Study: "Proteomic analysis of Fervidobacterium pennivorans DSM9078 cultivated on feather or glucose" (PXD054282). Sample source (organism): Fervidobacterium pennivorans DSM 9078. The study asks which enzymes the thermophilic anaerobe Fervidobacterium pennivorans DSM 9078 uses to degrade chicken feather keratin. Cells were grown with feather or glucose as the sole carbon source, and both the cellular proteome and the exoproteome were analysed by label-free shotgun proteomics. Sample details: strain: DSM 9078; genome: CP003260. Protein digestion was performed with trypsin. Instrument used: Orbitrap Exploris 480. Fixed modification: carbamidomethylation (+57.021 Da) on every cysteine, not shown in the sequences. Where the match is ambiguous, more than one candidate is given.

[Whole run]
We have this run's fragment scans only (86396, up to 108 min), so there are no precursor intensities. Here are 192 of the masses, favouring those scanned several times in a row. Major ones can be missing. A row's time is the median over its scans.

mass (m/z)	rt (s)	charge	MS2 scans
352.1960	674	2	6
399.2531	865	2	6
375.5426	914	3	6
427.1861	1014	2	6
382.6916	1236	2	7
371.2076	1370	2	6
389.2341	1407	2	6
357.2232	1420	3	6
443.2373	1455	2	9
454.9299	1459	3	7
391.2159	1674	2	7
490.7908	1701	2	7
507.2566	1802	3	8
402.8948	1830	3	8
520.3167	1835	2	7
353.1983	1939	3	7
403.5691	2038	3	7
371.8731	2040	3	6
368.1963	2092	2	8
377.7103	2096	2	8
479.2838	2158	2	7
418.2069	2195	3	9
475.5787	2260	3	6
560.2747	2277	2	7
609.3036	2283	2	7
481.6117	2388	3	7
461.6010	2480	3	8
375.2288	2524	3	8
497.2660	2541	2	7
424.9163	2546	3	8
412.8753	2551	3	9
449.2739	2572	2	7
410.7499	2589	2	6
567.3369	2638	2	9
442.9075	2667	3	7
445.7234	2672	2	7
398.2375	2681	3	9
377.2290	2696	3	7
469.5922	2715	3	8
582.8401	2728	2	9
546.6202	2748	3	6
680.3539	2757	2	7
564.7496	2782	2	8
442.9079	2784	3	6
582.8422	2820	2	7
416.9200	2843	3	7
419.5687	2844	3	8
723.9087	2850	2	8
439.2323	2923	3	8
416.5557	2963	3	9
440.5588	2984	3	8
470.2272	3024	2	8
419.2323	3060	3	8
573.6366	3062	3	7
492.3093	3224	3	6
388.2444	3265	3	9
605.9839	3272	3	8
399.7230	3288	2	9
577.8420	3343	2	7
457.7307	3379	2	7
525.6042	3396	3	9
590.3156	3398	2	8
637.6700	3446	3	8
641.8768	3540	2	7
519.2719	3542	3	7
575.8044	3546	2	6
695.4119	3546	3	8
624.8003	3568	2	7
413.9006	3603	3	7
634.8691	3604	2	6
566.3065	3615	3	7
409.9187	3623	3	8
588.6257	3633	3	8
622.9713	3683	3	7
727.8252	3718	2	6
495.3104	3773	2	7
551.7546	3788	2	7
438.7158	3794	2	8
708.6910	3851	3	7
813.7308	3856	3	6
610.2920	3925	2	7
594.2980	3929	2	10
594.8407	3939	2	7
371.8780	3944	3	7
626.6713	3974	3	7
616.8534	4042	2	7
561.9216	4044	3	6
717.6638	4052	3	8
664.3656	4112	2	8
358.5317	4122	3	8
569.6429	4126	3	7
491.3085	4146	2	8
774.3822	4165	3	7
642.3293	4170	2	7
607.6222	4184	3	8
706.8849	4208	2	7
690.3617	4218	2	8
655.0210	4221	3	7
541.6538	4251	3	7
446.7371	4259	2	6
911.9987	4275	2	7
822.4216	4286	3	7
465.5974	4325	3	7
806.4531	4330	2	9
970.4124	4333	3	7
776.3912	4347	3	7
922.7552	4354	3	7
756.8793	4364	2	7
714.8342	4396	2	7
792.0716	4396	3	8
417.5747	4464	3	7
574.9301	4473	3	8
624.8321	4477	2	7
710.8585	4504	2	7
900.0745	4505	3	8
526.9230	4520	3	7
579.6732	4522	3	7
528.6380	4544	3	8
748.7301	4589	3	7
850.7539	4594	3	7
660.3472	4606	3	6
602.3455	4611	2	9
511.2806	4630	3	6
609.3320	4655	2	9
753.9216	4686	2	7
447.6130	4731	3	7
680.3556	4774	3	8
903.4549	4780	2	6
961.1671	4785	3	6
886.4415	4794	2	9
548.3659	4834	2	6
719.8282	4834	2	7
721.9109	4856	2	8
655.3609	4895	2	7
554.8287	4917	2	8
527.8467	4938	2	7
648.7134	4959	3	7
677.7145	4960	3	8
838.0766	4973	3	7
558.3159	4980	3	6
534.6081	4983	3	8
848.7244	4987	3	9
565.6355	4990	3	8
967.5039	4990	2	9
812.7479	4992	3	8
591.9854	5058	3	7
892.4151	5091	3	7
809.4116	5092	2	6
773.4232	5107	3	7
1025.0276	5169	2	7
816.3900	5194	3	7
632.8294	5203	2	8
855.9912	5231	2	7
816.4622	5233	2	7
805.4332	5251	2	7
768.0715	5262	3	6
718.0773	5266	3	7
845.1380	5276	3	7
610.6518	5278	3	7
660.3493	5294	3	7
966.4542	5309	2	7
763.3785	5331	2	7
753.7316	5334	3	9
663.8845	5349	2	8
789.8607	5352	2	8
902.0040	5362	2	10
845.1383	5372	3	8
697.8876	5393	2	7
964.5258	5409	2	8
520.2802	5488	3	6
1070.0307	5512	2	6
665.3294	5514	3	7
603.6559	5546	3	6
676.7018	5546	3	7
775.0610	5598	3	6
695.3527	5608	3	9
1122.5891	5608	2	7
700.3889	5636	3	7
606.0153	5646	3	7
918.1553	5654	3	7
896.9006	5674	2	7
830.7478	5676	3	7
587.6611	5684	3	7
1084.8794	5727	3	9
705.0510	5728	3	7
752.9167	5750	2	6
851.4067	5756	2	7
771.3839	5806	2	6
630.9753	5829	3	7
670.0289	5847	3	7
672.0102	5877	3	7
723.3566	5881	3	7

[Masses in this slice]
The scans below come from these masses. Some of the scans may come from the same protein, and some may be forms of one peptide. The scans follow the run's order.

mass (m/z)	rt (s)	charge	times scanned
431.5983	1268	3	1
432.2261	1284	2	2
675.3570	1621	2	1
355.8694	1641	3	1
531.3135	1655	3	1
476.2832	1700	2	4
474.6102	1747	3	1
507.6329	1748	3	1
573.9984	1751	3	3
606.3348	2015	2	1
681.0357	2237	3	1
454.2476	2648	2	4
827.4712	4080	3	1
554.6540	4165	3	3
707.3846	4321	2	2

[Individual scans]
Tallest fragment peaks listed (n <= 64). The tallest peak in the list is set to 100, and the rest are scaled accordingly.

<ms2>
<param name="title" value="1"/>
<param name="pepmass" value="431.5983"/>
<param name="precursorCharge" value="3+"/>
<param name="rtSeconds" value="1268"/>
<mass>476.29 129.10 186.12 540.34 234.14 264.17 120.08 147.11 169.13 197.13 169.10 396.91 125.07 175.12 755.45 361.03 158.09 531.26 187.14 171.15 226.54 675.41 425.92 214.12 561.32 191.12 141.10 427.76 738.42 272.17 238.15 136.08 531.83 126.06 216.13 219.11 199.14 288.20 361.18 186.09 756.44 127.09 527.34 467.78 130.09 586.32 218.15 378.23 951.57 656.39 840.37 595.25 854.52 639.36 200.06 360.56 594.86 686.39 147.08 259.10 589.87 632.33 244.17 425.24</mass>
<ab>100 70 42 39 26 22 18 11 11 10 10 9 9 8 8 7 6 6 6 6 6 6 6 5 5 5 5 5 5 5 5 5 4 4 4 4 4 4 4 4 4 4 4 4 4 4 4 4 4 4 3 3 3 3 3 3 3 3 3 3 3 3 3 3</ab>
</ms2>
Matches:
- NVKPVVEVRPR | 99%
Identified fragments: y1-NH3+ at 158.09; internal PV-CO at 169.13; internal VV-CO at 171.15; y1+ at 175.12; a2+ at 186.12; internal PV at 197.13; internal VV at 199.14; b2+ at 214.12; y4++ at 264.17; y2+ at 272.17; y9+++ at 360.56; y6++ at 378.23; internal PVVE at 425.24; prec-NH3+++ at 425.92; y7++ at 427.76; y8-NH3++ at 467.78; y8++ at 476.29; y4+ at 527.34; y9-NH3++ at 531.83; y9++ at 540.34; y10++ at 589.87; y5-NH3+ at 639.36; y5+ at 656.39; y6-NH3+ at 738.42; y6+ at 755.45; y7+ at 854.52; y8+ at 951.57

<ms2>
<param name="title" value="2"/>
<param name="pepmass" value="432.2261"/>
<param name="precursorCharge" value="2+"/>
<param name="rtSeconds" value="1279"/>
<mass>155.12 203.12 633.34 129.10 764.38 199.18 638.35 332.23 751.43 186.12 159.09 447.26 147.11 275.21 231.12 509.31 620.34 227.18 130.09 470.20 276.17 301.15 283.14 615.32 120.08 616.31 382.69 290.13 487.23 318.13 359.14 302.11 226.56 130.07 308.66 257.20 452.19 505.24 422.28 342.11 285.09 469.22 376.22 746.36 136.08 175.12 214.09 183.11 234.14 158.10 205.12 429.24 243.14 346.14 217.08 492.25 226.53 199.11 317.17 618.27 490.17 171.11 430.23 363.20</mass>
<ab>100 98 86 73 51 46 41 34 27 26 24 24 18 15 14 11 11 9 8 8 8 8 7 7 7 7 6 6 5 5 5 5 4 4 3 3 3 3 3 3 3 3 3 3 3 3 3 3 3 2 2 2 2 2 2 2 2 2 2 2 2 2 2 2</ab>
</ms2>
Matches: unidentified

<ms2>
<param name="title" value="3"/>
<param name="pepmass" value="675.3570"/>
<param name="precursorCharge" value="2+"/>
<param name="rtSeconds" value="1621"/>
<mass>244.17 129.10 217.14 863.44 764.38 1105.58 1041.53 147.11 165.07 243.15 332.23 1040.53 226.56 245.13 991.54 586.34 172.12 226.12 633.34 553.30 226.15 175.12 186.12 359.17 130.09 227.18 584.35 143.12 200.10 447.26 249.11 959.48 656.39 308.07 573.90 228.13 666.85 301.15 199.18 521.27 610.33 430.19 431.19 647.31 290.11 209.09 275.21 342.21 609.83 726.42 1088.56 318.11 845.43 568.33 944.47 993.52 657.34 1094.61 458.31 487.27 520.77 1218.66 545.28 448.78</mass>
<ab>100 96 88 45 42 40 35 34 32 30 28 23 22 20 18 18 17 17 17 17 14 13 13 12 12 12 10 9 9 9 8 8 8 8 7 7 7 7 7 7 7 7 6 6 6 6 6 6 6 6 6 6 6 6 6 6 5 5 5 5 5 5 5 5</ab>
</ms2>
Matches:
- MINKVMWDGKK | 99%
Identified fragments: y1-H2O+ at 129.10; y1-NH3+ at 130.09; y1+ at 147.11; internal GK at 186.12; a2+ at 217.14; internal IN at 228.13; internal NK at 243.15; b2+ at 245.13; y2+ at 275.21; internal DGK at 301.15; y3+ at 332.23; internal NKV at 342.21; y4+ at 447.26; b4+ at 487.27; y9++ at 553.30; b5-H2O+ at 568.33; b5+ at 586.34; y10++ at 609.83; y10++ iso1 at 610.33; y5+ at 633.34; prec-NH3++ at 666.85; y6+ at 764.38; y7-H2O+ at 845.43; y7+ at 863.44; y8+ at 991.54; y9-NH3+ at 1088.56; y9+ at 1105.58; y10+ at 1218.66

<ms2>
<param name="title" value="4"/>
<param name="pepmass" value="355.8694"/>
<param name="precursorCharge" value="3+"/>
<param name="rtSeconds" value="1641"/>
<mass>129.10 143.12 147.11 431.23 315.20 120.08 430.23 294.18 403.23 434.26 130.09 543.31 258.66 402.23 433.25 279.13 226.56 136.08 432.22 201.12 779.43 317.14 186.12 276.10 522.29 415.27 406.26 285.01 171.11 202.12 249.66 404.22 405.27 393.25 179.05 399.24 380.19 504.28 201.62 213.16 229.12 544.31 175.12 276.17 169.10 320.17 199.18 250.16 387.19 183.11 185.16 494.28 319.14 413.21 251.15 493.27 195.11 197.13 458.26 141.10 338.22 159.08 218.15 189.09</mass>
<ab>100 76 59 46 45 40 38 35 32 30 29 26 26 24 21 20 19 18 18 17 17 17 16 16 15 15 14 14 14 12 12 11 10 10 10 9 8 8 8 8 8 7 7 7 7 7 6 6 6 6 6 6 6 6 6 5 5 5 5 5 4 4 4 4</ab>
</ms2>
Matches:
- TGKSGIEVFK | 99%
Identified fragments: imm(F) at 120.08; y1-H2O+ at 129.10; y1-NH3+ at 130.09; y1+ at 147.11; b2+ at 159.08; y3++ at 197.13; y2-H2O+ at 276.17; y2+ at 294.18; internal SGIE at 387.19; y3+ at 393.25; a5+ at 403.23; b5-H2O+ at 413.21; b5+ at 431.23; y4-H2O+ at 504.28; y4+ at 522.29; b6+ at 544.31; y7+ at 779.43

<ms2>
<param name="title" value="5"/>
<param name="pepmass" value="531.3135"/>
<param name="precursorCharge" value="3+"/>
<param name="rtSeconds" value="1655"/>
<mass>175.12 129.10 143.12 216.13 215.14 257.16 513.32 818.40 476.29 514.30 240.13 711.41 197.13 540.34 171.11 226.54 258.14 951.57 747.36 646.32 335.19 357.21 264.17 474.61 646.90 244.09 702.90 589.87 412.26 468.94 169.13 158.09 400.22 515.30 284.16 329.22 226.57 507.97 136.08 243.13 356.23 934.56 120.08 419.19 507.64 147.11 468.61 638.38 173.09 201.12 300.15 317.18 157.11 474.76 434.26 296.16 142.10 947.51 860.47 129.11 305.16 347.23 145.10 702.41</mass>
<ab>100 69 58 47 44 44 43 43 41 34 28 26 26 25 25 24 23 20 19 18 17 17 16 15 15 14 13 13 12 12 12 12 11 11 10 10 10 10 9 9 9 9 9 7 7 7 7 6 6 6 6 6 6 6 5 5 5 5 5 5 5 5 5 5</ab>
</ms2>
Against scan 1, the neutral mass is about 299.15 Da heavier. Shared peaks include that scan's y1+, y4++, y8+, y8++, y9++ and y10++.
Matches:
- AVENVKPVVEVRPR | 99%
Identified fragments: imm(R) at 129.11; a2+ at 143.12; y1-H2O+ at 157.11; y1-NH3+ at 158.09; b2+ at 171.11; y1+ at 175.12; y4++ at 264.17; b3+ at 300.15; y12+++ at 474.61; y8++ at 476.29; y13+++ at 507.64; y13+++ iso1 at 507.97; y9++ at 540.34; y10++ at 589.87; y5-H2O+ at 638.38; y11++ at 646.90; y12-H2O++ at 702.41; y12-NH3++ at 702.90; y12++ at 711.41; y8-NH3+ at 934.56; y8+ at 951.57

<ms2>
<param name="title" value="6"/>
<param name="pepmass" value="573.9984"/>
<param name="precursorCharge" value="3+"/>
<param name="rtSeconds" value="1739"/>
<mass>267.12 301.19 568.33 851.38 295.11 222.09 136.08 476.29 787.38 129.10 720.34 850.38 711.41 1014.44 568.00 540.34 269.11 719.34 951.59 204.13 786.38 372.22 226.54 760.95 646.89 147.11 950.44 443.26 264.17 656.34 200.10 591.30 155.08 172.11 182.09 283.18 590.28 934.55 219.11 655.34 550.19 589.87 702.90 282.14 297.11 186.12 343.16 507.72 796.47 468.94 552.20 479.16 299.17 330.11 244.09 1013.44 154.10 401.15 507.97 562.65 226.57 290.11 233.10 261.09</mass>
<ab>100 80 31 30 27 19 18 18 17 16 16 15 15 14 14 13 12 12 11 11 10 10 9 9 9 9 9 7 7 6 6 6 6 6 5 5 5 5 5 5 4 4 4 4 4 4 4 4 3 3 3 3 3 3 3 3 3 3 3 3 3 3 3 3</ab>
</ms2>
Relative to scan 5, this peptide measures about 128.05 Da heavier. Shared peaks include scan 5's y4++, y8++, y9++, y10++, y11++ and y12++. Shifted by that mass: that scan's b2+ to 299.17 (b3+ here).
Matches:
- QAVENVKPVVEVRPR | 99%
Identified fragments: a2+ at 172.11; b2-H2O+ at 182.09; b2+ at 200.10; y4++ at 264.17; b3-NH3+ at 282.14; b3+ at 299.17; internal VEN at 343.16; y8++ at 476.29; y9++ at 540.34; prec-H2O+++ at 568.00; prec-NH3+++ at 568.33; y10++ at 589.87; y11++ at 646.89; y12-NH3++ at 702.90; y12++ at 711.41; y13++ at 760.95; y14++ at 796.47; y8-NH3+ at 934.55
Probably mixed in: MYMEM(ox)AAPGK (2+, m/z 572.74): y1+ at 147.11; y2+ at 204.13; b2+ at 295.11; y3+ at 301.19; y4+ at 372.22; y5+ at 443.26; y7+ at 719.34; y8+ at 850.38; y9+ at 1013.44

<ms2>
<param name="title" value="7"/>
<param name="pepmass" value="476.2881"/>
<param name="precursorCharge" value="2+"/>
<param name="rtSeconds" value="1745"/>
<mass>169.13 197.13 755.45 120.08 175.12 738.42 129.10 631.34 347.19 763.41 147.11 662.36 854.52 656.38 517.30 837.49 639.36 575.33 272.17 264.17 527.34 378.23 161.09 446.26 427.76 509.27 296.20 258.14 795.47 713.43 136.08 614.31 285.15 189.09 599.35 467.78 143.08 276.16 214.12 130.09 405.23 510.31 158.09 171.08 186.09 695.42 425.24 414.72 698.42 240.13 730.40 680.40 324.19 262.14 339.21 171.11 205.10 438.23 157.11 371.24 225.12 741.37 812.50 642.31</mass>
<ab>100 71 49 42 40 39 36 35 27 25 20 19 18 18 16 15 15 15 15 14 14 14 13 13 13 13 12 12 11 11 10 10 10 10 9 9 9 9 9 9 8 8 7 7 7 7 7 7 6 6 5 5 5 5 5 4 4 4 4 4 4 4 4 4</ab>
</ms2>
Against scan 1, the neutral mass is about 341.21 Da lighter. Shared peaks include that scan's y2+, y4+, y4++, y5+, y6+, y6++, y7+ and y7++.
Matches:
- PVVEVRPR | 99%
Identified fragments: y1-H2O+ at 157.11; y1-NH3+ at 158.09; a2+ at 169.13; y1+ at 175.12; b2+ at 197.13; y4++ at 264.17; y2+ at 272.17; b3+ at 296.20; y6++ at 378.23; b4+ at 425.24; y7++ at 427.76; prec-NH3++ at 467.78; y4-NH3+ at 510.31; y4+ at 527.34; y5-NH3+ at 639.36; y5+ at 656.38; b6+ at 680.40; y6-NH3+ at 738.42; y6+ at 755.45; y7-NH3+ at 837.49; y7+ at 854.52

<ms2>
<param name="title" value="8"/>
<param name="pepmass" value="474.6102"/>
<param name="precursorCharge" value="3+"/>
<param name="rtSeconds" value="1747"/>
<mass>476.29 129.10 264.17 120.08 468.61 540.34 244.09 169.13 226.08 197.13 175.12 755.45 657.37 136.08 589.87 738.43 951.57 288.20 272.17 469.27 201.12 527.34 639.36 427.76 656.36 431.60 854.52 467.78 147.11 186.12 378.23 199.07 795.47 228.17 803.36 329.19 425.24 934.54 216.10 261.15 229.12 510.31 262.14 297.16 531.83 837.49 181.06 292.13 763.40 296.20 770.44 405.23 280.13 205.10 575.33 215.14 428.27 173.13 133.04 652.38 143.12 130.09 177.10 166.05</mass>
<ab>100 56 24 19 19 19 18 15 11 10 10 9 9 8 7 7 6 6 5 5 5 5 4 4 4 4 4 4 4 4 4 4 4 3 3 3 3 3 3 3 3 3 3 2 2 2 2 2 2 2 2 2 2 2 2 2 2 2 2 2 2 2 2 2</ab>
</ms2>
Against scan 1, this peptide measures about 129.04 Da heavier. Recurring here: that scan's y6+, y6++, y7+, y7++, y8+, y8++, y9++ and y10++.
Matches:
- ENVKPVVEVRPR | 99%
Identified fragments: internal PV-CO at 169.13; y1+ at 175.12; internal PV at 197.13; internal VE-CO at 201.12; a2+ at 216.10; b2-H2O+ at 226.08; internal VK at 228.17; internal VE at 229.12; b2+ at 244.09; y4++ at 264.17; y2+ at 272.17; internal PVV at 296.20; y6++ at 378.23; internal PVVE at 425.24; y7++ at 427.76; y3+ at 428.27; y11+++ at 431.60; y8-NH3++ at 467.78; prec-H2O+++ at 468.61; y8++ at 476.29; y4-NH3+ at 510.31; y4+ at 527.34; y9-NH3++ at 531.83; y9++ at 540.34; y10++ at 589.87; y5-NH3+ at 639.36; y6-NH3+ at 738.43; y6+ at 755.45; y7-NH3+ at 837.49; y7+ at 854.52; y8-NH3+ at 934.54; y8+ at 951.57

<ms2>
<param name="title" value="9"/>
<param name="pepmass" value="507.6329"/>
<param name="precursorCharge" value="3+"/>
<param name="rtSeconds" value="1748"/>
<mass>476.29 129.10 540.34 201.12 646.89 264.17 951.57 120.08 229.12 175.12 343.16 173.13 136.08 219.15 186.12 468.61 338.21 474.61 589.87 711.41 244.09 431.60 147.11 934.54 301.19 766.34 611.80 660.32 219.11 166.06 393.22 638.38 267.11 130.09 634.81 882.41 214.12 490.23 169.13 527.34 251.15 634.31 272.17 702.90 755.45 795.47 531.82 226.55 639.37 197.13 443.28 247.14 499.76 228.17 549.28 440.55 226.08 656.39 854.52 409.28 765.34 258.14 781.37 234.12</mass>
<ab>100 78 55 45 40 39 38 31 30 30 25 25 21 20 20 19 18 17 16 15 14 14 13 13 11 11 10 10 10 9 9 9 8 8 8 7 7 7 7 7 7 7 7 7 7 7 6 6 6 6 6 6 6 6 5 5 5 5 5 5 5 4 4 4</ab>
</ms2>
Against scan 5, the neutral mass is about 71.04 Da lighter. Shared peaks include scan 5's y4++, y8+, y8++, y9++, y10++, y11++, y12++ and y12+++. Shifted by that mass: that scan's b3+ to 229.12 (b2+ here).
Matches:
- VENVKPVVEVRPR | 99%
Identified fragments: internal PV-CO at 169.13; y1+ at 175.12; internal NV-CO at 186.12; internal PV at 197.13; a2+ at 201.12; internal NV at 214.12; internal EN-H2O at 226.08; internal VK at 228.17; b2+ at 229.12; internal EN at 244.09; y4++ at 264.17; y2+ at 272.17; b3+ at 343.16; y11+++ at 431.60; y12+++ at 474.61; y8++ at 476.29; y4+ at 527.34; y9-NH3++ at 531.82; y9++ at 540.34; y10++ at 589.87; y11++ at 646.89; y12-NH3++ at 702.90; y12++ at 711.41; y6+ at 755.45; y7+ at 854.52; y8-NH3+ at 934.54; y8+ at 951.57

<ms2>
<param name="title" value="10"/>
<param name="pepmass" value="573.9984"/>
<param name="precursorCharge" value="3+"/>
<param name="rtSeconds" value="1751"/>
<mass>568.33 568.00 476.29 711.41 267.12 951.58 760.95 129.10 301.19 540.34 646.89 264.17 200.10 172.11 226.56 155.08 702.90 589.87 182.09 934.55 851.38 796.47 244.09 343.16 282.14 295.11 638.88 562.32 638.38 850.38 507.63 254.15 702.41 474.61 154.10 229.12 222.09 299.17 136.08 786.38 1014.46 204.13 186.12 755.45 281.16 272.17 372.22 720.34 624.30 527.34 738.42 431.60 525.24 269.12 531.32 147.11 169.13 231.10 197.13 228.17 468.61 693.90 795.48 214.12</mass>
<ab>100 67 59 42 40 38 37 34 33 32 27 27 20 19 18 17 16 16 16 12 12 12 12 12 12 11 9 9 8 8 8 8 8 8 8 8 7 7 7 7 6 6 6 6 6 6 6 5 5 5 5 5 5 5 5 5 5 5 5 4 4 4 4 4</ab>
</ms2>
Same precursor as scan 6 and at about the same time. Shared peaks include scan 6's y4++, y8++, y9++, y10++, y11++, y12++, y13++ and y14++.
Matches:
- QAVENVKPVVEVRPR | 99%
Identified fragments: internal PV-CO at 169.13; a2+ at 172.11; b2-H2O+ at 182.09; internal NV-CO at 186.12; internal PV at 197.13; b2+ at 200.10; internal NV at 214.12; internal VK at 228.17; internal VE at 229.12; internal EN at 244.09; y4++ at 264.17; y2+ at 272.17; b3-H2O+ at 281.16; b3-NH3+ at 282.14; b3+ at 299.17; internal VEN at 343.16; y12+++ at 474.61; y8++ at 476.29; y13+++ at 507.63; y4+ at 527.34; y14+++ at 531.32; y9++ at 540.34; prec-H2O+++ at 568.00; prec-NH3+++ at 568.33; y10++ at 589.87; b6-NH3+ at 624.30; y5-H2O+ at 638.38; y11++ at 646.89; y12-H2O++ at 702.41; y12-NH3++ at 702.90; y12++ at 711.41; y6-NH3+ at 738.42; y6+ at 755.45; y13++ at 760.95; y14++ at 796.47; y8-NH3+ at 934.55; y8+ at 951.58

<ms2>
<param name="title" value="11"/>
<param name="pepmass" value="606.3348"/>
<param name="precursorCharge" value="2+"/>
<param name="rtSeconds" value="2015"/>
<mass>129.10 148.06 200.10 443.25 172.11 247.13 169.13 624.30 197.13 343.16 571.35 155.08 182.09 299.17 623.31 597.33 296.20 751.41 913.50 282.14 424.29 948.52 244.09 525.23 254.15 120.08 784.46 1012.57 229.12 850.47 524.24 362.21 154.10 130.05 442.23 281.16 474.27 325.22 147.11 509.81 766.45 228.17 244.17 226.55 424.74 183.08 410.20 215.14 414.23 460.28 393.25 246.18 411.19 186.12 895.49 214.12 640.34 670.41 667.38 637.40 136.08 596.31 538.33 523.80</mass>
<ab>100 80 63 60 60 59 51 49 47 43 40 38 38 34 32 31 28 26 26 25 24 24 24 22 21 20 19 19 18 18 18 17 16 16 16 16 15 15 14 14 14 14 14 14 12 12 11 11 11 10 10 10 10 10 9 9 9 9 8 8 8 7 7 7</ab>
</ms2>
Relative to scan 10, the neutral mass is about 508.32 Da lighter. The peaks in common include scan 10's b2+ and b3+. Shifted by that mass: scan 10's y6+ to 247.13 (y2+ here), y8+ to 443.25 (y4+ here).
Matches:
- QAVENVKPVVE | 99%
Identified fragments: y1-H2O+ at 130.05; y1+ at 148.06; internal PV-CO at 169.13; a2+ at 172.11; b2-H2O+ at 182.09; b2-NH3+ at 183.08; internal NV-CO at 186.12; internal PV at 197.13; b2+ at 200.10; internal NV at 214.12; internal VK at 228.17; y2-H2O+ at 229.12; internal EN at 244.09; y2+ at 247.13; b3-H2O+ at 281.16; b3-NH3+ at 282.14; internal PVV at 296.20; b3+ at 299.17; internal VKP at 325.22; internal VEN at 343.16; b4-H2O+ at 410.20; b4-NH3+ at 411.19; internal VKPV at 424.29; b8-H2O++ at 424.74; internal VENV at 442.23; y4+ at 443.25; b9-H2O++ at 474.27; b10-H2O++ at 523.80; b5-NH3+ at 525.23; y5+ at 571.35; prec-H2O++ at 597.33; b6-H2O+ at 623.31; b6-NH3+ at 624.30; y6+ at 670.41; b7-H2O+ at 751.41; y7-H2O+ at 766.45; y7+ at 784.46; y8-H2O+ at 895.49; y8+ at 913.50; b9-NH3+ at 948.52; y9+ at 1012.57

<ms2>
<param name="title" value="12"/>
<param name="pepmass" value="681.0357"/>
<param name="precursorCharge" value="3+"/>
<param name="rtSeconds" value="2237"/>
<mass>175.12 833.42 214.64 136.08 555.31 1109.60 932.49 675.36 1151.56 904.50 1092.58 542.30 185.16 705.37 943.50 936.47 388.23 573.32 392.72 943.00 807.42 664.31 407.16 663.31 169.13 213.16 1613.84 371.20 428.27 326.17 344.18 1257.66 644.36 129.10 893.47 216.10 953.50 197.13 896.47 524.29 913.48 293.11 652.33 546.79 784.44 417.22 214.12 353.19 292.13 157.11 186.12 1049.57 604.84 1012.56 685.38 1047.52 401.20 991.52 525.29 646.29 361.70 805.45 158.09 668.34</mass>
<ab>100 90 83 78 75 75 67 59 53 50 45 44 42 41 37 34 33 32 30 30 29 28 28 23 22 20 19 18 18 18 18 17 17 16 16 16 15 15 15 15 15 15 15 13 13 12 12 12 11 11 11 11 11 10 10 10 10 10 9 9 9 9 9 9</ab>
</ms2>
Matches:
- RVGGATYQVPVEVQEPRR | 99%
Identified fragments: imm(Y) at 136.08; y1-H2O+ at 157.11; y1-NH3+ at 158.09; internal VP-CO at 169.13; y1+ at 175.12; internal VP at 197.13; internal VGG at 214.12; y3++ at 214.64; internal YQ at 292.13; internal PVE at 326.17; b7-H2O++ at 344.18; b7++ at 353.19; y6++ at 392.72; b8++ at 417.22; y3+ at 428.27; b6-H2O+ at 524.29; b6+ at 542.30; y9-NH3++ at 546.79; y9++ at 555.31; y10++ at 604.84; y5-NH3+ at 668.34; prec-NH3+++ at 675.36; y5+ at 685.38; b7+ at 705.37; y6+ at 784.44; b15++ at 807.42; b8+ at 833.42; y16++ at 893.47; y7-NH3+ at 896.47; a9+ at 904.50; y7+ at 913.48; b9+ at 932.49; y17++ at 943.00; y17++ iso1 at 943.50; y8+ at 1012.56; y9-NH3+ at 1092.58; y9+ at 1109.60; b12+ at 1257.66; b15+ at 1613.84

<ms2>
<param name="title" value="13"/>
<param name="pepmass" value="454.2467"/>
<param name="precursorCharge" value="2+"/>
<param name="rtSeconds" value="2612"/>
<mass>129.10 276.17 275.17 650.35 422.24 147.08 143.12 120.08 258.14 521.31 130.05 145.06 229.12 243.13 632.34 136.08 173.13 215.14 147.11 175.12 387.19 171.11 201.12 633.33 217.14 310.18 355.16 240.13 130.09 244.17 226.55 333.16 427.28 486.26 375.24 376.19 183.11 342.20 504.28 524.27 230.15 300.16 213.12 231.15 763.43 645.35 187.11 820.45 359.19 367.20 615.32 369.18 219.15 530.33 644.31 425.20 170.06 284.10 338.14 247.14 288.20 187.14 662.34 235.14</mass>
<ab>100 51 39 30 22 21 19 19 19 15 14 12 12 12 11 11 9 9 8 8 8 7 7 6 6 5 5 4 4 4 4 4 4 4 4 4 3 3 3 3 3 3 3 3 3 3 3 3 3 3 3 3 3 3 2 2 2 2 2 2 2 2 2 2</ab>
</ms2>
Matches:
- SGIEVFKQ | 99%
Identified fragments: imm(F) at 120.08; y1-NH3+ at 130.05; internal GI-CO at 143.12; b2+ at 145.06; y1+ at 147.08; internal GI at 171.11; internal EV-CO at 201.12; internal IE-CO at 215.14; internal VF-CO at 219.15; internal EV at 229.12; a3+ at 230.15; b3-H2O+ at 240.13; internal IE at 243.13; internal VF at 247.14; b3+ at 258.14; y2+ at 275.17; internal FK at 276.17; internal GIE at 300.16; internal IEV at 342.20; a4+ at 359.19; b4-H2O+ at 369.18; internal VFK at 375.24; internal EVF at 376.19; b4+ at 387.19; y3+ at 422.24; y4-NH3+ at 504.28; y4+ at 521.31; b6-H2O+ at 615.32; y5-H2O+ at 632.34; y5+ at 650.35; y6+ at 763.43; y7+ at 820.45

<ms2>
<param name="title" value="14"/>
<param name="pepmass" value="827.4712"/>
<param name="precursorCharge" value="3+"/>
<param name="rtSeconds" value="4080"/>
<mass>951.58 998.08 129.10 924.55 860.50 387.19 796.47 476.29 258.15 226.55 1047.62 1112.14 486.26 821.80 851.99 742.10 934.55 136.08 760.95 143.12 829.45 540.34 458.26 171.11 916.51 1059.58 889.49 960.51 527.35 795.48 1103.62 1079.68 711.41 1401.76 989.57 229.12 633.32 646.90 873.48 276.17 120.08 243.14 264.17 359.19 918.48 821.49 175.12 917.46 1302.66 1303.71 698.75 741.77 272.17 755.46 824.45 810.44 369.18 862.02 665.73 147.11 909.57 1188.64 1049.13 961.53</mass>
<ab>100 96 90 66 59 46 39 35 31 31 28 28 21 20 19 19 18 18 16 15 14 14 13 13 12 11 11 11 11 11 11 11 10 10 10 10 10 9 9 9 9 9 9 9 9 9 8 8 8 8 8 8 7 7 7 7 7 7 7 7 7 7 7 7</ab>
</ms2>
Against scan 6, the neutral mass is about 760.42 Da heavier. The peaks in common include that scan's y4++, y8++, y9++, y11++, y12++, y13++ and y14++. Moved by the same mass: that scan's b2+ to 960.51 (b9+ here), b3+ to 1059.58 (b10+ here).
Matches:
- SGIEVFKQAVENVKPVVEVRPR | 99%
Identified fragments: imm(F) at 120.08; internal GI-CO at 143.12; internal GI at 171.11; y1+ at 175.12; internal EV at 229.12; internal IE at 243.14; b3+ at 258.15; y4++ at 264.17; y2+ at 272.17; internal FK at 276.17; a4+ at 359.19; b4-H2O+ at 369.18; b4+ at 387.19; a5+ at 458.26; y8++ at 476.29; b5+ at 486.26; y4+ at 527.35; y9++ at 540.34; b6+ at 633.32; y11++ at 646.90; y12++ at 711.41; y6+ at 755.46; y13++ at 760.95; y14++ at 796.47; prec-NH3+++ at 821.80; y15-NH3++ at 851.99; y15++ at 860.50; b8+ at 889.49; y16++ at 924.55; y8-NH3+ at 934.55; y8+ at 951.58; b9+ at 960.51; y17-NH3++ at 989.57; y17++ at 998.08; y18++ at 1047.62; b10+ at 1059.58; y9+ at 1079.68; y19-NH3++ at 1103.62; y19++ at 1112.14; b11+ at 1188.64; b12+ at 1302.66; b13+ at 1401.76

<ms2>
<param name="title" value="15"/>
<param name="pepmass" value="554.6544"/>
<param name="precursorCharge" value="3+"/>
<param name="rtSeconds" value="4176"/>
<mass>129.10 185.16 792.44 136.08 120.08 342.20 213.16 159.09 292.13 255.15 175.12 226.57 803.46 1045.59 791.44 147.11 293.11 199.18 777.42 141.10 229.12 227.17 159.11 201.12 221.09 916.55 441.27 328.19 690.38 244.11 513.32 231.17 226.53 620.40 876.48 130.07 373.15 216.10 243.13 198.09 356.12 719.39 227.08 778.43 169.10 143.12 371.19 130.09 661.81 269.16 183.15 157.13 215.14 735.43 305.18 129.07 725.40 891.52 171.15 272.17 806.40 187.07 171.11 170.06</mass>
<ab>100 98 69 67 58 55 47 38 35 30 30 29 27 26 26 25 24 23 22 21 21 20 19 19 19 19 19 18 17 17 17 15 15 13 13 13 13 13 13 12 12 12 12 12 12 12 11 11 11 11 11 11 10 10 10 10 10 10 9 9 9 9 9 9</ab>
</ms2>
Matches:
- IVYGAIEILEQKTGK | 99%
Identified fragments: y1-H2O+ at 129.10; y1-NH3+ at 130.09; imm(Y) at 136.08; y1+ at 147.11; a2+ at 185.16; b2+ at 213.16; internal YGA at 292.13; y3+ at 305.18; y6+ at 690.38; y13++ at 725.40; y7+ at 803.46; y8+ at 916.55; y9+ at 1045.59

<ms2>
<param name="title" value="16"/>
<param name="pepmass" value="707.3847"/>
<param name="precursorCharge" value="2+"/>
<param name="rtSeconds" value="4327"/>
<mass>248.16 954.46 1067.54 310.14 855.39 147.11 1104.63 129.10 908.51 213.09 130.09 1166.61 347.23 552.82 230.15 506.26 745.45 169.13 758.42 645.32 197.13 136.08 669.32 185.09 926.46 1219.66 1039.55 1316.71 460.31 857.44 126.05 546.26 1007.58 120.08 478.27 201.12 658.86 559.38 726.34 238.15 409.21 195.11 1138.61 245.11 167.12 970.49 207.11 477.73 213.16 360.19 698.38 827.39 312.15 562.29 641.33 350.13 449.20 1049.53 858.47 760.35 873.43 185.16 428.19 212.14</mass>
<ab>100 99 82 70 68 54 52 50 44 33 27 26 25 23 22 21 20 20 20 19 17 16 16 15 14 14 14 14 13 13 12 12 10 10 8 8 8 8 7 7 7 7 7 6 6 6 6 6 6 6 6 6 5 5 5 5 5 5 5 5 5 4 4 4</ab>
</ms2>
Matches:
- PPDPVYGEVLVTK | 99%
Identified fragments: y1-H2O+ at 129.10; y1-NH3+ at 130.09; imm(Y) at 136.08; y1+ at 147.11; a2+ at 167.12; internal PV-CO at 169.13; internal PD-CO at 185.09; internal VL-CO at 185.16; b2+ at 195.11; internal PV at 197.13; internal VT at 201.12; internal PD at 213.09; internal VL at 213.16; y2-H2O+ at 230.15; y2+ at 248.16; b3+ at 310.14; internal DPV at 312.15; y3+ at 347.23; internal YGE at 350.13; internal PVY at 360.19; internal PDPV at 409.21; internal VYGE at 449.20; y4+ at 460.31; a5+ at 478.27; b5+ at 506.26; internal PVYGE at 546.26; y10++ at 552.82; y5+ at 559.38; a6+ at 641.33; internal PVYGEV at 645.32; y12++ at 658.86; b6+ at 669.32; prec-H2O++ at 698.38; b7+ at 726.34; y7+ at 745.45; a8+ at 827.39; b8+ at 855.39; y8+ at 908.51; a9+ at 926.46; b9+ at 954.46; y9+ at 1007.58; a10+ at 1039.55; b10-H2O+ at 1049.53; b10+ at 1067.54; y10+ at 1104.63; a11+ at 1138.61; b11+ at 1166.61; y11+ at 1219.66; y12+ at 1316.71

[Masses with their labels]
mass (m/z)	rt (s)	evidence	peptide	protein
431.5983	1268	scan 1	NVKPVVEVRPR	rpsG
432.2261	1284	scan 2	unlabelled	-
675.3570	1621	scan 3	MINKVMWDGKK	rpsG
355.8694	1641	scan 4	TGKSGIEVFK	rpsG
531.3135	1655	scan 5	AVENVKPVVEVRPR	rpsG
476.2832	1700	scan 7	PVVEVRPR	rpsG
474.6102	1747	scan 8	ENVKPVVEVRPR	rpsG
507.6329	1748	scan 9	VENVKPVVEVRPR	rpsG
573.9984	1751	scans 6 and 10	QAVENVKPVVEVRPR	rpsG
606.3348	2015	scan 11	QAVENVKPVVE	rpsG
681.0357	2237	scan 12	RVGGATYQVPVEVQEPRR	rpsG
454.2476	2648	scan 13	SGIEVFKQ	rpsG
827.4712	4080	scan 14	SGIEVFKQAVENVKPVVEVRPR	rpsG
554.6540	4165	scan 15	IVYGAIEILEQKTGK	rpsG
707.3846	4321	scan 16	PPDPVYGEVLVTK	rpsG

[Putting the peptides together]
- Scans 1, 3, 4, 5, 6, 7, 8, 9, 10, 11, 12, 13, 14, 15 and 16: 14 peptides of Small ribosomal subunit protein uS7 (rpsG, H9UDA1). These scans cover residues 12-35 and 41-95 of its 155 residues.